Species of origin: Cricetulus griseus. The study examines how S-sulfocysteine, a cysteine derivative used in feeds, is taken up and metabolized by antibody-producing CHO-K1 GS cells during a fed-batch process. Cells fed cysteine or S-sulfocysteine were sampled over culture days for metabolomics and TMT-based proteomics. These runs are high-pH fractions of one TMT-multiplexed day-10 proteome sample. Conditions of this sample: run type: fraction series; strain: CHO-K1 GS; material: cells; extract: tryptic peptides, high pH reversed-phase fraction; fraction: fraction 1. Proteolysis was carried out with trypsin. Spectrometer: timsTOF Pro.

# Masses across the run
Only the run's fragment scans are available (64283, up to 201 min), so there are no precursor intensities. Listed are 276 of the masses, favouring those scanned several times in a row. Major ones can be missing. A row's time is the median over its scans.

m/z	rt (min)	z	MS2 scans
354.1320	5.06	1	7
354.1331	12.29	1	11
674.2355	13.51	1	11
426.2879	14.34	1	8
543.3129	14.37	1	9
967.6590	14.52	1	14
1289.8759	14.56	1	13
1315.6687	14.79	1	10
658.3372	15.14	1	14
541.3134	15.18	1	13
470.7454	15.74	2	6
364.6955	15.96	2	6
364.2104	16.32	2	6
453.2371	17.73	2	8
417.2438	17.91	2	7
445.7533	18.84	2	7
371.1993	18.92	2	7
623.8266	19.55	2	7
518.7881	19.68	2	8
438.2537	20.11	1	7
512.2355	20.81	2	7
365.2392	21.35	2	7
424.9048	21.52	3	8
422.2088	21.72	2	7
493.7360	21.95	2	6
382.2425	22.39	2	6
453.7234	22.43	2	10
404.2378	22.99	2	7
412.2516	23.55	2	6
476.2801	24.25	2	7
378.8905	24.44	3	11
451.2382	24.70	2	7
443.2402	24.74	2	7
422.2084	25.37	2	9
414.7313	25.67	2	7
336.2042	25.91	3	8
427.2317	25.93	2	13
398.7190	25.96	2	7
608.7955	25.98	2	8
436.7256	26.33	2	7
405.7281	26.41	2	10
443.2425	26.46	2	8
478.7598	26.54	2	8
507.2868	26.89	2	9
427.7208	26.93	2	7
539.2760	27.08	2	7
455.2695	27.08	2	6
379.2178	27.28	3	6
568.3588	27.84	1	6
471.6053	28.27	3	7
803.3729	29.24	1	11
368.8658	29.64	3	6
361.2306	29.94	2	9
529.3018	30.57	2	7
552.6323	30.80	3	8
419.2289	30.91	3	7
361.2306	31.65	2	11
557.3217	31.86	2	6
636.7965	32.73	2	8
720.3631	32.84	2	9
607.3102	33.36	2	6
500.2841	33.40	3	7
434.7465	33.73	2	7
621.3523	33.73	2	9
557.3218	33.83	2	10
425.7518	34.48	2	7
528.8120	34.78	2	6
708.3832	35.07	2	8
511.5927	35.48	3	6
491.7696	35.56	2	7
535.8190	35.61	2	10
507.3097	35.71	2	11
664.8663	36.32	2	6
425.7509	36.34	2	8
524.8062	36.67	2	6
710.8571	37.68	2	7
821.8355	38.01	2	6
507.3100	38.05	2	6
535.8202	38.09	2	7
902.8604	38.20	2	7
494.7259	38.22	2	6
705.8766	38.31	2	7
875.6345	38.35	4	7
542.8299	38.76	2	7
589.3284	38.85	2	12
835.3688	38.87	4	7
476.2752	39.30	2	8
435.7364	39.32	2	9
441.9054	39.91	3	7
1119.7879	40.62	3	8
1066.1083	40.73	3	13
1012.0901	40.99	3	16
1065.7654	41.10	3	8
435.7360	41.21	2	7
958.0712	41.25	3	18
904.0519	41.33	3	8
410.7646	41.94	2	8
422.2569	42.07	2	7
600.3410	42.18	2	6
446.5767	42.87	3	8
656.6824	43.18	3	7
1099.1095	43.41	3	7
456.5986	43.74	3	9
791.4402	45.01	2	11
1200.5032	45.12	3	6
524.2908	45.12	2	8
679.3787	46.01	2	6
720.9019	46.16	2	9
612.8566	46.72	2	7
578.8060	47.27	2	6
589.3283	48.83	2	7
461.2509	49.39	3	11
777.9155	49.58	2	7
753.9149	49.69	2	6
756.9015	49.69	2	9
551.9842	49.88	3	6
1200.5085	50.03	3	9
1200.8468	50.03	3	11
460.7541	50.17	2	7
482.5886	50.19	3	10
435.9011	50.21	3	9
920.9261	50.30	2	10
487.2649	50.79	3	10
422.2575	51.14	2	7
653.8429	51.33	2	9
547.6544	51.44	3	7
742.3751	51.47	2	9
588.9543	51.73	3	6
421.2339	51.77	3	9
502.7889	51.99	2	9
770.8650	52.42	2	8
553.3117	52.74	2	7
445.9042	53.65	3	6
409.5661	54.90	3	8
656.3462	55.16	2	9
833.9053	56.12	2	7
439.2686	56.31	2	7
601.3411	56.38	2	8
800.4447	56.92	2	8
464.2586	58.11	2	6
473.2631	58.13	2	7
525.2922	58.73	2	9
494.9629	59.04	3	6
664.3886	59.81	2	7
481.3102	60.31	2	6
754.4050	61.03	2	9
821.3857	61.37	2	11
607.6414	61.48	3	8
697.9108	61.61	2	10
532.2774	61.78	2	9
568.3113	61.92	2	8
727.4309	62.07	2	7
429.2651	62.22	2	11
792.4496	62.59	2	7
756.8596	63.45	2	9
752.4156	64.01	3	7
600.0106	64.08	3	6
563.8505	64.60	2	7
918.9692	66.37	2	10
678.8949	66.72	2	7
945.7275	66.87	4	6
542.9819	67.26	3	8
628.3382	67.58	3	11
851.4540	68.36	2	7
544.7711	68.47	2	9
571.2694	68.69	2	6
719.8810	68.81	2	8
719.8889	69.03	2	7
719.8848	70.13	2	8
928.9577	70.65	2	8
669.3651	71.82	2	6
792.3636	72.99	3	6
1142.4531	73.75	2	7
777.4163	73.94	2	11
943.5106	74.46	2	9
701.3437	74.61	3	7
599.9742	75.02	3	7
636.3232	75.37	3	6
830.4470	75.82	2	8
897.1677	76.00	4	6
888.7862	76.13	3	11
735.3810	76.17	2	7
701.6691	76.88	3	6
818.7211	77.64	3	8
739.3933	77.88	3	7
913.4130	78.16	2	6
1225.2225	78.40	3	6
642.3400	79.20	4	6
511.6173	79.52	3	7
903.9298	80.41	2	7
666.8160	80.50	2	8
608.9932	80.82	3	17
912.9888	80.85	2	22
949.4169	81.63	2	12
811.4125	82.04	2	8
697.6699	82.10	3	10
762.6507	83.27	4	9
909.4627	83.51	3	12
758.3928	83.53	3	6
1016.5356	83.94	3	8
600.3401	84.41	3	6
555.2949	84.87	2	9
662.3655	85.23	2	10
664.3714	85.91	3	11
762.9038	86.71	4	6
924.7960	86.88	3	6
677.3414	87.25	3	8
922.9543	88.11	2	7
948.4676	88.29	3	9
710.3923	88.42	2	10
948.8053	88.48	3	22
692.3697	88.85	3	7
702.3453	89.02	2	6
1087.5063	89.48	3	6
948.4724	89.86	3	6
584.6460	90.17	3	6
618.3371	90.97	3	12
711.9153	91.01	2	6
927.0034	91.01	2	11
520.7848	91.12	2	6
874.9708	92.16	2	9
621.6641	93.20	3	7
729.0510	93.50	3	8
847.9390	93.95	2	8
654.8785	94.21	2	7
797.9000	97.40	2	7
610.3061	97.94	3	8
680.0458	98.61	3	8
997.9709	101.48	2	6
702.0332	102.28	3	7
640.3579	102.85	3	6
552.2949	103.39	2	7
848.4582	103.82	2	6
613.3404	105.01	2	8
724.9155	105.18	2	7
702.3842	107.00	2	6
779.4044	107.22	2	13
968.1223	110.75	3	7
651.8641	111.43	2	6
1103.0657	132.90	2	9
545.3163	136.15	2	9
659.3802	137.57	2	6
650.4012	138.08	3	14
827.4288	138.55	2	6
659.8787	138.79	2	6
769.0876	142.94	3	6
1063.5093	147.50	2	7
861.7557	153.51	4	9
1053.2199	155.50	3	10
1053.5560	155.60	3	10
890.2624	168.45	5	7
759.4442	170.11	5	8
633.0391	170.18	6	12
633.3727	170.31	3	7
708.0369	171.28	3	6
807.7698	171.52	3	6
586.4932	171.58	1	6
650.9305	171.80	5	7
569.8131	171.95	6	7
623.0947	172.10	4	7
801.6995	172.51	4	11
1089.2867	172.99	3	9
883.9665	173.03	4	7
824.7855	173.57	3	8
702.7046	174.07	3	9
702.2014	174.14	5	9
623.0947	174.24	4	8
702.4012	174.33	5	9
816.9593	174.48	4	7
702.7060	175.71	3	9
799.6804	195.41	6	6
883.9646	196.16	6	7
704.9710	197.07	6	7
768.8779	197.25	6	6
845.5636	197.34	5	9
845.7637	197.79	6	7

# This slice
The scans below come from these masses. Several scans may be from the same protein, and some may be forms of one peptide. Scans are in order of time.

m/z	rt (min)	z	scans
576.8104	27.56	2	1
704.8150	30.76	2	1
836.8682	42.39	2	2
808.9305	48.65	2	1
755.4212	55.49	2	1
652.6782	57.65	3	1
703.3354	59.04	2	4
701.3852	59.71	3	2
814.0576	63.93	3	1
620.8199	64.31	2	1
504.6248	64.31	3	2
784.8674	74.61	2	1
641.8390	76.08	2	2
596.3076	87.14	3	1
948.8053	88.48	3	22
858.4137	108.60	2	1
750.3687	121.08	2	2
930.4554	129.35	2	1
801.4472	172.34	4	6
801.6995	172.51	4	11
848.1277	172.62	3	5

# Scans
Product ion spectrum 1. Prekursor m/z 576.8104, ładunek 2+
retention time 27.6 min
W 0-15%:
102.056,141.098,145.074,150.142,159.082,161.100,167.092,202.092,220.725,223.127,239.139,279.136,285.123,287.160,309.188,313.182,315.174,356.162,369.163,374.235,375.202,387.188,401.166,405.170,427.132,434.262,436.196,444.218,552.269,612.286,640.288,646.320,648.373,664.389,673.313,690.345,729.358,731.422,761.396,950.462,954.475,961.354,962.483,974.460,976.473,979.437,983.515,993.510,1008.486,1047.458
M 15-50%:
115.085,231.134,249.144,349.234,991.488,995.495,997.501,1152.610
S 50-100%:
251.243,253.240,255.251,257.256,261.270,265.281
Top candidate: unknown

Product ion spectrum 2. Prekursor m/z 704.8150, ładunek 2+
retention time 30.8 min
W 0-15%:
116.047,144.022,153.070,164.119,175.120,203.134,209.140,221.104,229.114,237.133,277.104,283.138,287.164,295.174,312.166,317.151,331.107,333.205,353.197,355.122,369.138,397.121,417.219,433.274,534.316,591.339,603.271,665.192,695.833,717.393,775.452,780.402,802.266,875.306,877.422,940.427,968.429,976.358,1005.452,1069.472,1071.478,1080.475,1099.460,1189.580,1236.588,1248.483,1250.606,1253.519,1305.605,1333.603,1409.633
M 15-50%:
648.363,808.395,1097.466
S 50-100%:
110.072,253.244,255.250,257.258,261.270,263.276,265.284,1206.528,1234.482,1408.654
Top candidate: [+304.2071]-QTGGC[+57.0215]C[+57.0215]EHVG
Certainty: 99%
Annotated peaks: y3 = 312.166 | y8 = 875.306 | y9 = 976.358 | b1 = 433.274 | b2 = 534.316 | b3 = 591.339 | b4 = 648.363 | b5 = 808.395 | b6 = 968.429 | b7 = 1097.466 | b9 = 1333.603 | a5 = 780.402 | a6 = 940.427 | a7 = 1069.472 | a9 = 1305.605 | H immonium = 110.072

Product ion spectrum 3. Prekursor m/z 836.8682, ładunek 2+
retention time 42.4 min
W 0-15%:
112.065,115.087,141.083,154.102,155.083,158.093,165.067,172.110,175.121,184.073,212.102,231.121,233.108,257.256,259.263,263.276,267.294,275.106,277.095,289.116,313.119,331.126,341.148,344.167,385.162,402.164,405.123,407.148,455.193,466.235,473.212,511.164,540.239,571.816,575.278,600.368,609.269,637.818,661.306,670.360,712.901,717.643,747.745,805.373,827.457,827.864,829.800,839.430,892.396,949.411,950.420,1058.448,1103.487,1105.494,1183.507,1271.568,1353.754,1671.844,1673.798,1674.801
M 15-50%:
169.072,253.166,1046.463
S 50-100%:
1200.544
Top candidate: [+42.0106]-SGSGAAPGPGSGSSPAAC[+57.0215]R
Certainty: 99%
Annotated peaks: y1 = 175.121 | y6 = 661.306 | y8 = 805.373 | y9 = 892.396 | y10 = 949.411 | y11 = 1046.463 | y12 = 1103.487 | y13 = 1200.544 | y14 = 1271.568 | b4 = 331.126 | b5 = 402.164 | y1-NH3 = 158.093 | y13-NH3 = 1183.507 | b4-H2O = 313.119 | b6-H2O = 455.193 | b8-H2O = 609.269 | parent-H2O^2 = 827.864 | internal PG = 155.083 | internal GPG = 212.102 | internal GSGS = 289.116

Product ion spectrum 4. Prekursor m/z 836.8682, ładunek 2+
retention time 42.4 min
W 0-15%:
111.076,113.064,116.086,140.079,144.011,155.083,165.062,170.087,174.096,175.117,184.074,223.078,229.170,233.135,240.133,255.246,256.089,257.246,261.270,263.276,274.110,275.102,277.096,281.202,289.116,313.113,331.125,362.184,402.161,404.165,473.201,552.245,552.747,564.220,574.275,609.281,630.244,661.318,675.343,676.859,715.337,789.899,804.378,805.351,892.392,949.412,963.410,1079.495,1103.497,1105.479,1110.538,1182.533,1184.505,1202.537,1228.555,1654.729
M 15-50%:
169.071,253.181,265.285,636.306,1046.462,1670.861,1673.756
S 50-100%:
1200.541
The same precursor as scan 3 and at about the same time. Recurring here: scan 3's b5, y1, y6, y9, y10, y11, y12 and y13.
Top candidate: [+42.0106]-SGSGAAPGPGSGSSPAAC[+57.0215]R
Certainty: 99%
Annotated peaks: y1 = 175.117 | y5 = 574.275 | y6 = 661.318 | y8 = 805.351 | y9 = 892.392 | y10 = 949.412 | y11 = 1046.462 | y12 = 1103.497 | y12^2 = 552.245 | y13 = 1200.541 | y14^2 = 636.306 | b4 = 331.125 | b5 = 402.161 | b6 = 473.201 | y13-H2O = 1182.533 | b3-H2O = 256.089 | b4-H2O = 313.113 | internal PG = 155.083 | internal AAP = 240.133 | internal GSGS = 289.116

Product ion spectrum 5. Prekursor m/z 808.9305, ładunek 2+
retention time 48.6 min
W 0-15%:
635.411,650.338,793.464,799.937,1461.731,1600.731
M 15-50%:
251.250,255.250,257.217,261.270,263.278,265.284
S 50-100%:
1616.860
Top candidate: [+304.2071]-ETDSSSAPSK[+304.2071]
Certainty: 80%
Not ruled out: another sequence or form, probability 20%
Annotated peaks: y3 = 635.411 | y5 = 793.464 | b3 = 650.338 | parent-H2O^2 = 799.937 | parent = 1616.860

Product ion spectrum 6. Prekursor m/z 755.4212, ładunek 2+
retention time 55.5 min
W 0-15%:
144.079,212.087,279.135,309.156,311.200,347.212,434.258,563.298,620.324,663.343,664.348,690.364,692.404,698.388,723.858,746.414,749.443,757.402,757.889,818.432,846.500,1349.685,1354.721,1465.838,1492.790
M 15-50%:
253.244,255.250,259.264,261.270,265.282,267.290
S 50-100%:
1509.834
Top candidate: [+304.2071]-EETPGPGSK[+304.2071]
Certainty: 85%
Not ruled out: another sequence or form, probability 15%
Annotated peaks: y5 = 749.443 | y6 = 846.500 | b1 = 434.258 | b2 = 563.298 | b3 = 664.348 | b5 = 818.432 | parent-H2O^2 = 746.414 | parent = 1509.834

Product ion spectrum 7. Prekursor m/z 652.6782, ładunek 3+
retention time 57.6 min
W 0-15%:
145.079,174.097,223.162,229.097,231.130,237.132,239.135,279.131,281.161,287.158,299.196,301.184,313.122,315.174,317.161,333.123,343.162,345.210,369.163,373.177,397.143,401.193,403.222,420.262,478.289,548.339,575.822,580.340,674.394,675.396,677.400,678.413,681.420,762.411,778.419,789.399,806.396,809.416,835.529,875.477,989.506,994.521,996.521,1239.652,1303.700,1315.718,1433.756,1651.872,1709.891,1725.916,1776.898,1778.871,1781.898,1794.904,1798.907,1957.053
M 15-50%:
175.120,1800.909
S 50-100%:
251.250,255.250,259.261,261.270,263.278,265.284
Top candidate: [+304.2071]-NSNADAEDK[+304.2071]LDR
Certainty: 90%
Annotated peaks: y1 = 175.120 | y3 = 403.222 | y4 = 835.529 | y7^2 = 575.822 | b5 = 806.396 | b11 = 1781.898 | a2 = 478.289

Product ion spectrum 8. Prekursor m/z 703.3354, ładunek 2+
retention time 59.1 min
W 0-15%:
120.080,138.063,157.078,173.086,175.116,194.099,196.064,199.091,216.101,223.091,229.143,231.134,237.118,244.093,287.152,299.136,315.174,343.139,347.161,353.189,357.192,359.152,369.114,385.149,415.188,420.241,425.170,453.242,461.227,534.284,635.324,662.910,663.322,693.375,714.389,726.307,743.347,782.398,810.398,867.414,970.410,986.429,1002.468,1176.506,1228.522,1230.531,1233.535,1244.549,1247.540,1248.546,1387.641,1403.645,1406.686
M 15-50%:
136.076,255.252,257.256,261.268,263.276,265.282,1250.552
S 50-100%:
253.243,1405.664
Top candidate: [+304.2071]-DNEFGYSNR
Certainty: 70%
Not ruled out: another sequence or form, probability 30%
Annotated peaks: y1 = 175.116 | y6 = 743.347 | y8 = 986.429 | b1 = 420.241 | b2 = 534.284 | b3 = 663.322 | b4 = 810.398 | b5 = 867.414 | a3 = 635.324 | a4 = 782.398 | parent = 1405.664 | F immonium = 120.080 | Y immonium = 136.076

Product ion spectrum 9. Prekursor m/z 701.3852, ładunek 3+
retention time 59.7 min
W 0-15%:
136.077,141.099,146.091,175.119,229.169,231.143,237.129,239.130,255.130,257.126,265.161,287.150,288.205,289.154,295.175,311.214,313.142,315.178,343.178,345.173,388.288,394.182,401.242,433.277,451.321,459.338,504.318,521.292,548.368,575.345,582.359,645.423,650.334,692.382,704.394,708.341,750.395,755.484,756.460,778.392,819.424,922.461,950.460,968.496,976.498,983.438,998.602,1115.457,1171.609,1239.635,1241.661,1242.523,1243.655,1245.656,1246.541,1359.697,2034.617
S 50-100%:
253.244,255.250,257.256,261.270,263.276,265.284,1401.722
Top candidate: [+304.2071]-SEEQPTQPQQPPK[+304.2071]
Certainty: 90%
Annotated peaks: y1 = 451.321 | y2 = 548.368 | y3 = 645.423 | y6 = 998.602 | b2 = 521.292 | b3 = 650.334 | b4 = 778.392 | b6 = 976.498 | y4-NH3 = 756.460 | a4 = 750.395
Further peaks fit a co-eluting peptide: [+304.2071]-QAAEDMK[+304.2071], 2+, precursor 700.89. Ions: b3 = 575.345 | y2 = 582.359 | b4 = 704.394 | b5 = 819.424 | b6 = 950.460

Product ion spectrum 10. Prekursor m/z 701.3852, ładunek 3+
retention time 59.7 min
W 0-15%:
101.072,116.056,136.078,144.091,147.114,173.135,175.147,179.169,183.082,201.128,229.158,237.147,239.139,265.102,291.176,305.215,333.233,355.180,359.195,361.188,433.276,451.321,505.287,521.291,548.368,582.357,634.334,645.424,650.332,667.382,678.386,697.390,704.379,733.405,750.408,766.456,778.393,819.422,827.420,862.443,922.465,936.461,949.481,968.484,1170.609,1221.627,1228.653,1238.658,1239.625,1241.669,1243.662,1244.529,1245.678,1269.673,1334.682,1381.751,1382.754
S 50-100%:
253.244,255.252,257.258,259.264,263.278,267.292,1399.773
The same precursor as scan 9 and at about the same time. Shared peaks include scan 9's b2, b3, b4, y1, y2 and y3.
Top candidate: [+304.2071]-SEEQPTQPQQPPK[+304.2071]
Certainty: 90%
Annotated peaks: y1 = 451.321 | y2 = 548.368 | y3 = 645.424 | b2 = 521.291 | b3 = 650.332 | b4 = 778.393 | Q immonium = 101.072 | intact tag = 305.215

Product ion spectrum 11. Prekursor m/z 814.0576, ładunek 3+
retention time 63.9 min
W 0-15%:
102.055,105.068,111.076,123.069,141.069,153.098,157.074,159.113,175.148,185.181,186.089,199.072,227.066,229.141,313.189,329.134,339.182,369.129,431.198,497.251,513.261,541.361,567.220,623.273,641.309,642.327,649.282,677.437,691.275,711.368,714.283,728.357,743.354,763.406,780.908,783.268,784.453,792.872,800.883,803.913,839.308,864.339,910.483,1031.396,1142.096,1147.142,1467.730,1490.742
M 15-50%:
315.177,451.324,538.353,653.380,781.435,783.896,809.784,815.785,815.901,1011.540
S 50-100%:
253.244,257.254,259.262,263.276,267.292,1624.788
Top candidate: unassigned

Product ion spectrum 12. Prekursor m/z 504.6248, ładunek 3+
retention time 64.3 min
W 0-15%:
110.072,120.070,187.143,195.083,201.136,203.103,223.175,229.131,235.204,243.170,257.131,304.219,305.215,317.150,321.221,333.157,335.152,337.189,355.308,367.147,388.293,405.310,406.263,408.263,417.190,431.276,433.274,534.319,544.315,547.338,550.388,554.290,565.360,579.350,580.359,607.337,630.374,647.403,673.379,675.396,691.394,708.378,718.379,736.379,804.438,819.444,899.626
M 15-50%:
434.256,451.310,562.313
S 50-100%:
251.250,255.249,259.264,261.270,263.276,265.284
Top candidate: [+304.2071]-EQLEQEK[+304.2071]
Certainty: 95%
Annotated peaks: y2 = 580.359 | b1 = 434.256 | b2 = 562.313 | b3 = 675.396 | b4 = 804.438 | y3-NH3 = 691.394 | y4-H2O = 819.444 | a1 = 406.263 | a2 = 534.319 | a3 = 647.403 | intact tag = 305.215

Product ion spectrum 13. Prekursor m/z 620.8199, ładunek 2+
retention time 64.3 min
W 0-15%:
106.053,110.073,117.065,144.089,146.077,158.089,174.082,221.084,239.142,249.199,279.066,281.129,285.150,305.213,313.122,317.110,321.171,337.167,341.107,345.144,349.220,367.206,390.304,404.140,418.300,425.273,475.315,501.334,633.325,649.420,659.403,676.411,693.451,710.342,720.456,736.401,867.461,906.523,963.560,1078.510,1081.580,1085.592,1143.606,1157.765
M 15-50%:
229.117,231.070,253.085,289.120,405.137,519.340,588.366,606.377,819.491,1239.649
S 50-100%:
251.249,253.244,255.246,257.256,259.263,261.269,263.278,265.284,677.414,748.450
Top candidate: [+304.2071]-ITSAAASGGDS
Certainty: 99%
Annotated peaks: b1 = 418.300 | b2 = 519.340 | b3 = 606.377 | b4 = 677.414 | b5 = 748.450 | b6 = 819.491 | b7 = 906.523 | y4-H2O = 317.110 | y5-H2O = 404.140 | b2-H2O = 501.334 | b3-H2O = 588.366 | b4-H2O = 659.403 | a1 = 390.304 | a4 = 649.420 | a5 = 720.456 | intact tag = 305.213

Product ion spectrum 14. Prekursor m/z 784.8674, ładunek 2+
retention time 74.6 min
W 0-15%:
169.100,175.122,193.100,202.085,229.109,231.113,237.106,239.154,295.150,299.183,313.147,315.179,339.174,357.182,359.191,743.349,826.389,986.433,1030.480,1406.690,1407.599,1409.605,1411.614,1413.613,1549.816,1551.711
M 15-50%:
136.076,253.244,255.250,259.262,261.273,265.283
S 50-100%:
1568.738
Top candidate: [+304.2071]-YDNEFGYSNR
Certainty: 80%
Not ruled out: another sequence or form, probability 20%
Annotated peaks: y1 = 175.122 | y6 = 743.349 | y8 = 986.433 | b4 = 826.389 | b6 = 1030.480 | parent = 1568.738 | Y immonium = 136.076

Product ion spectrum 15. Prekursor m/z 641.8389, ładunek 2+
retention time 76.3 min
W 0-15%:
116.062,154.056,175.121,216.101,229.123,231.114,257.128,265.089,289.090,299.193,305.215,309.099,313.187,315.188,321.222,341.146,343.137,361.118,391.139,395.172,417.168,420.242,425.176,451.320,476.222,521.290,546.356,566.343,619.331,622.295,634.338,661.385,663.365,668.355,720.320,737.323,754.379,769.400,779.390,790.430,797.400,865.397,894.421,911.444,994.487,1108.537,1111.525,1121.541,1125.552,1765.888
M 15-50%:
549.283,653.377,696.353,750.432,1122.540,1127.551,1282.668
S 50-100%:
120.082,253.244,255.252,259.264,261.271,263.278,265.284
Top candidate: [+304.2071]-LQDEFGNR
Certainty: 90%
Annotated peaks: y1 = 175.121 | y5 = 622.295 | y6 = 737.323 | b2 = 546.356 | b3 = 661.385 | b4 = 790.430 | y4-NH3 = 476.222 | parent = 1282.668 | F immonium = 120.082 | intact tag = 305.215
Further peaks fit a co-eluting peptide: [+304.2071]-DEFTNTC[+57.0215]PSDK[+304.2071], 3+, precursor 641.32. Ions: y1 = 451.320 | b2 = 549.283 | y3 = 653.377 | b3 = 696.353 | y4 = 750.432 | b4 = 797.400 | b5 = 911.444 | y7 = 1125.552

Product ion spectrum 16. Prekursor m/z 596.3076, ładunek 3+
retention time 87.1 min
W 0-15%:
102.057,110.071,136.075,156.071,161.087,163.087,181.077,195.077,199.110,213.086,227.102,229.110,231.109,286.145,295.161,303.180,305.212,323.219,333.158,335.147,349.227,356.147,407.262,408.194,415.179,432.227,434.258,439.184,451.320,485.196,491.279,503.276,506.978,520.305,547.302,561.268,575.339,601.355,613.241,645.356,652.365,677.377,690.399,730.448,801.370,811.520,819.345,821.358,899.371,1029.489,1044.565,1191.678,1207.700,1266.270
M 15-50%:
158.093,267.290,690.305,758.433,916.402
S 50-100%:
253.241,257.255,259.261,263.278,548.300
Top candidate: [+304.2071]-ENPLLPEEEEQR
Certainty: 99%
Annotated peaks: y2 = 303.180 | y3 = 432.227 | y4 = 561.268 | y5 = 690.305 | y6 = 819.345 | y7 = 916.402 | y8 = 1029.489 | b1 = 434.258 | b2 = 548.300 | b3 = 645.356 | b4 = 758.433 | y1-NH3 = 158.093 | y7-NH3 = 899.371 | a2 = 520.305 | a4 = 730.448 | internal PEE = 356.147

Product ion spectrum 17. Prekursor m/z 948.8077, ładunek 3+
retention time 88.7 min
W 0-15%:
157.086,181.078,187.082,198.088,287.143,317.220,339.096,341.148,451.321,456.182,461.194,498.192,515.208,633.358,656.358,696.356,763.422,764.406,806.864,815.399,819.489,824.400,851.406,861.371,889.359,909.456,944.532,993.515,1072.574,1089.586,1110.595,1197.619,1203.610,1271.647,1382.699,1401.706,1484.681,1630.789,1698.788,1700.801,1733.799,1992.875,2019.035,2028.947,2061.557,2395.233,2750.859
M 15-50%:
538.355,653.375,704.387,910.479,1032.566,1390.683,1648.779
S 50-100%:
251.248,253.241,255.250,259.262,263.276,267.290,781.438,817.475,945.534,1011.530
Top candidate: no peptide assigned

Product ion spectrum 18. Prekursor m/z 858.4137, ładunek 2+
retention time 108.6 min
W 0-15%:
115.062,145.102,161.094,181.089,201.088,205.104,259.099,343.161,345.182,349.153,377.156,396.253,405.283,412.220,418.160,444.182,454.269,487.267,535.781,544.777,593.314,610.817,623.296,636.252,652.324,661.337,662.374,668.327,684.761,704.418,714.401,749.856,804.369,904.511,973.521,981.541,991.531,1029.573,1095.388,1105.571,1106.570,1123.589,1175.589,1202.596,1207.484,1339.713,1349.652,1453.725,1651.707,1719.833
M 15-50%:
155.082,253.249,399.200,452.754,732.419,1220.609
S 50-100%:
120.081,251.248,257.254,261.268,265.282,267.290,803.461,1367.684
Top candidate: [+304.2071]-QEGIATSDNFMQA
Certainty: 99%
Annotated peaks: y3 = 349.153 | b4 = 732.419 | b5 = 803.461 | b6 = 904.511 | b7 = 991.531 | b8 = 1106.570 | b9 = 1220.609 | b10 = 1367.684 | y2-NH3 = 201.088 | b4-H2O = 714.401 | b7-H2O = 973.521 | b9-H2O = 1202.596 | b10-H2O = 1349.652 | a1 = 405.283 | internal TSDN = 418.160 | F immonium = 120.081

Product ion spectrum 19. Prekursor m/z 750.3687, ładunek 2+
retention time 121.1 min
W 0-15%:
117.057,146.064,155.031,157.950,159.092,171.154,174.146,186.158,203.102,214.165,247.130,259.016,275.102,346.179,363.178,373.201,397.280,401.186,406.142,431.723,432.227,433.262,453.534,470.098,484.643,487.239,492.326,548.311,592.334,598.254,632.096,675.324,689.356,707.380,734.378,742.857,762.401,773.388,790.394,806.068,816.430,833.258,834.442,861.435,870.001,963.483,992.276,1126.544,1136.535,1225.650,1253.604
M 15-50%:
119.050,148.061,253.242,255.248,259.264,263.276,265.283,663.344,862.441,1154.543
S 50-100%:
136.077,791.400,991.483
Top candidate: [+304.2071]-WGDAGAEYVVE
Certainty: 99%
Annotated peaks: y1 = 148.061 | y2 = 247.130 | b2 = 548.311 | b3 = 663.344 | b4 = 734.378 | b5 = 791.400 | b6 = 862.441 | b7 = 991.483 | b8 = 1154.543 | b9 = 1253.604 | b5-H2O = 773.388 | b8-H2O = 1136.535 | a6 = 834.442 | a7 = 963.483 | a8 = 1126.544 | Y immonium = 136.077 | W immonium = 159.092

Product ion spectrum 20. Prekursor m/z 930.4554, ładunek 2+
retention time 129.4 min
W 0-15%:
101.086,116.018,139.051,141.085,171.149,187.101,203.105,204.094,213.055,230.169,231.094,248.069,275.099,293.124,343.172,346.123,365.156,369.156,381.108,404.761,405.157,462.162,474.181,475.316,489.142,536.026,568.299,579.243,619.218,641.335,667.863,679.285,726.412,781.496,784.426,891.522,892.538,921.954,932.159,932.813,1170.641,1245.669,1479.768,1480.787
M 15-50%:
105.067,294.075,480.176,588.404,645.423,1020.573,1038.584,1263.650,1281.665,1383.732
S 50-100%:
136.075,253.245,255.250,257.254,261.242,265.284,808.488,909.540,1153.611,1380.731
Top candidate: [+304.2071]-GILGYTEDQVVSC[+57.0215]D
Certainty: 99%
Annotated peaks: y2 = 294.075 | y3 = 381.108 | y4 = 480.176 | y5 = 579.243 | b2 = 475.316 | b3 = 588.404 | b4 = 645.423 | b5 = 808.488 | b6 = 909.540 | b7 = 1038.584 | b8 = 1153.611 | b9 = 1281.665 | b10 = 1380.731 | y4-H2O = 462.162 | b6-H2O = 891.522 | b7-H2O = 1020.573 | b9-H2O = 1263.650 | internal SC[+57.0215] = 248.069 | internal TED = 346.123 | internal TEDQ = 474.181 | Y immonium = 136.075

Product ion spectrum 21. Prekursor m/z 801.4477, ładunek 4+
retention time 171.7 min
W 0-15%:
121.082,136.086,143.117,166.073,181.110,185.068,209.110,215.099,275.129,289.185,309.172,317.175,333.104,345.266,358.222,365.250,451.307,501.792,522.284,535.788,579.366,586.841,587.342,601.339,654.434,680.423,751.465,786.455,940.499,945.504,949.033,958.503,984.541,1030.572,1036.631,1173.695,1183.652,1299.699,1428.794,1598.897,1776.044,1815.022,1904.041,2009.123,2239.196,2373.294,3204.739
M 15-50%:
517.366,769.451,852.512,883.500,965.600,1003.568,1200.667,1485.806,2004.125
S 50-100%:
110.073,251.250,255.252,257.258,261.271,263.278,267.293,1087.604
Top candidate: no confident match

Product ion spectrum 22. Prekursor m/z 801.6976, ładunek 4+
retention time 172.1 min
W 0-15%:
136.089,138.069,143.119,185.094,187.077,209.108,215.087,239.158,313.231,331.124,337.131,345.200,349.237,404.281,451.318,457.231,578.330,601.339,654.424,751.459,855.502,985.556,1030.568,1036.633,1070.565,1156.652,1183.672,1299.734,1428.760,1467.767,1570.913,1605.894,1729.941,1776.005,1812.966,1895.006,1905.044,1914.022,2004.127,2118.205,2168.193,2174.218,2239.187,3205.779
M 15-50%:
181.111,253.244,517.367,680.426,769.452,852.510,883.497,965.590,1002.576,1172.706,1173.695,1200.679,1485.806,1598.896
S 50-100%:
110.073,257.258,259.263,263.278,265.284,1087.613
Top candidate: [+304.2071]-VIHDNFGIVEGLMTTVHAITATQK[+304.2071]
Certainty: 99%
Annotated peaks: y1 = 451.318 | y3 = 680.426 | y4 = 751.459 | y5 = 852.510 | y6 = 965.590 | y7 = 1036.633 | y8 = 1173.695 | y12 = 1605.894 | y14 = 1776.005 | y15 = 1905.044 | y16 = 2004.127 | y16^2 = 1002.576 | y18 = 2174.218 | y18^2 = 1087.613 | b1 = 404.281 | b2 = 517.367 | b3 = 654.424 | b4 = 769.452 | b5 = 883.497 | b6 = 1030.568 | b8 = 1200.679 | b9 = 1299.734 | b10 = 1428.760 | b11 = 1485.806 | b12 = 1598.896 | b13 = 1729.941 | b18 = 2239.187 | y8-NH3 = 1156.652 | b7-NH3 = 1070.565 | b11-H2O = 1467.767 | b14-H2O = 1812.966 | b15-H2O = 1914.022 | a5 = 855.502 | H immonium = 110.073

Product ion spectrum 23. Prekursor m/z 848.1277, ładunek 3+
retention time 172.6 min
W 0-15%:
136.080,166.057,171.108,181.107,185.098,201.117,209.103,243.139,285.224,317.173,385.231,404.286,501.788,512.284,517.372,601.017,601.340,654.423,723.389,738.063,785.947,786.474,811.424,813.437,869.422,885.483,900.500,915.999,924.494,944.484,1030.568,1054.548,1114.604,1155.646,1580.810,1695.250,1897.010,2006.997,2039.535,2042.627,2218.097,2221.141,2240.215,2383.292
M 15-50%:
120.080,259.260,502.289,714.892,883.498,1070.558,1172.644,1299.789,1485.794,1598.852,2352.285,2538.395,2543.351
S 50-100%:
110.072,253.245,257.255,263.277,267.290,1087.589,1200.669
Relative to scan 22, this peptide measures about 661.40 Da lighter. Shared peaks include that scan's b1, b2, b3, b5, b6, b8 and b11. Moved by the same mass: scan 22's y8 to 512.284 (y5 here), y12 to 944.484 (y9 here), y14 to 1114.604 (y11 here).
Top candidate: [+304.2071]-VIHDNFGIVEGLMTTVHAITA
Certainty: 99%
Annotated peaks: y5 = 512.284 | y8 = 813.437 | y9 = 944.484 | y11 = 1114.604 | b1 = 404.286 | b2 = 517.372 | b3 = 654.423 | b4^2 = 385.231 | b5 = 883.498 | b6 = 1030.568 | b7 = 1087.589 | b8 = 1200.669 | b10^2 = 714.892 | b11 = 1485.794 | b14^2 = 915.999 | b19 = 2352.285 | b7-NH3 = 1070.558 | b18-H2O = 2221.141 | internal HA-CO = 181.107 | internal HA = 209.103 | H immonium = 110.072 | F immonium = 120.080

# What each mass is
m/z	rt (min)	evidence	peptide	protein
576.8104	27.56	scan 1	unassigned	-
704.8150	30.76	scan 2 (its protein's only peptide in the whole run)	[+304.2071]-QTGGC[+57.0215]C[+57.0215]EHVG	Nicotinamide riboside kinase 1 isoform X2 (A0A9J7JIQ8) (rests on one peptide)
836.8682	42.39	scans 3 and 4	[+42.0106]-SGSGAAPGPGSGSSPAAC[+57.0215]R	DENN domain containing 5B (A0A8C2LXI8)
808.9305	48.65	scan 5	[+304.2071]-ETDSSSAPSK[+304.2071] (uncertain)	Eif4g2, if the peptide is right
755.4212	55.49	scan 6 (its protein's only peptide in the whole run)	[+304.2071]-EETPGPGSK[+304.2071]	Pak1ip1 (rests on one peptide)
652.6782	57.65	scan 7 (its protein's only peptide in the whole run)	[+304.2071]-NSNADAEDK[+304.2071]LDR	Pqbp1 (rests on one peptide)
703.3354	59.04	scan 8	[+304.2071]-DNEFGYSNR (uncertain)	GAPDH, if the peptide is right
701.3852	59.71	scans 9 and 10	[+304.2071]-SEEQPTQPQQPPK[+304.2071]	Gramd4
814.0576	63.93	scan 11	unassigned	-
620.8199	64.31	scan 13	[+304.2071]-ITSAAASGGDS	Gramd4
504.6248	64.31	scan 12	[+304.2071]-EQLEQEK[+304.2071]	Eif4g2
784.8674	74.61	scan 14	[+304.2071]-YDNEFGYSNR (uncertain)	GAPDH, if the peptide is right
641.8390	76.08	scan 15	[+304.2071]-LQDEFGNR	a variant or close relative of Eif4g2
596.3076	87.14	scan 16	[+304.2071]-ENPLLPEEEEQR	Eif4g2
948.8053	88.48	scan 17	unassigned	-
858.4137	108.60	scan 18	[+304.2071]-QEGIATSDNFMQA	Eif4g2
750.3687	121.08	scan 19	[+304.2071]-WGDAGAEYVVE	GAPDH
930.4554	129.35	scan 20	[+304.2071]-GILGYTEDQVVSC[+57.0215]D	GAPDH
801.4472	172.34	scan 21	unassigned	-
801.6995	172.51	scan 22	[+304.2071]-VIHDNFGIVEGLMTTVHAITATQK[+304.2071]	GAPDH
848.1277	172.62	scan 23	[+304.2071]-VIHDNFGIVEGLMTTVHAITA	GAPDH

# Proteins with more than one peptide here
- Scans 9, 10 and 13: 2 peptides of GRAM domain-containing protein 4 (Gramd4, A0A8C2QCI8). These scans cover residues 166-178 and 602-612 of its 612 residues.
- Scans 12, 15, 16 and 18: 4 peptides of Eukaryotic translation initiation factor 4 gamma 2 (Eif4g2, A0A9J7FQD8) or of its close relatives. Scan 5 may belong here too.
- Scans 19, 20, 22 and 23: 4 peptides of Glyceraldehyde-3-phosphate dehydrogenase (GAPDH, P17244). These scans cover residues 85-95, 161-184 and 270-283 of its 333 residues. Scans 8 and 14 may belong here too.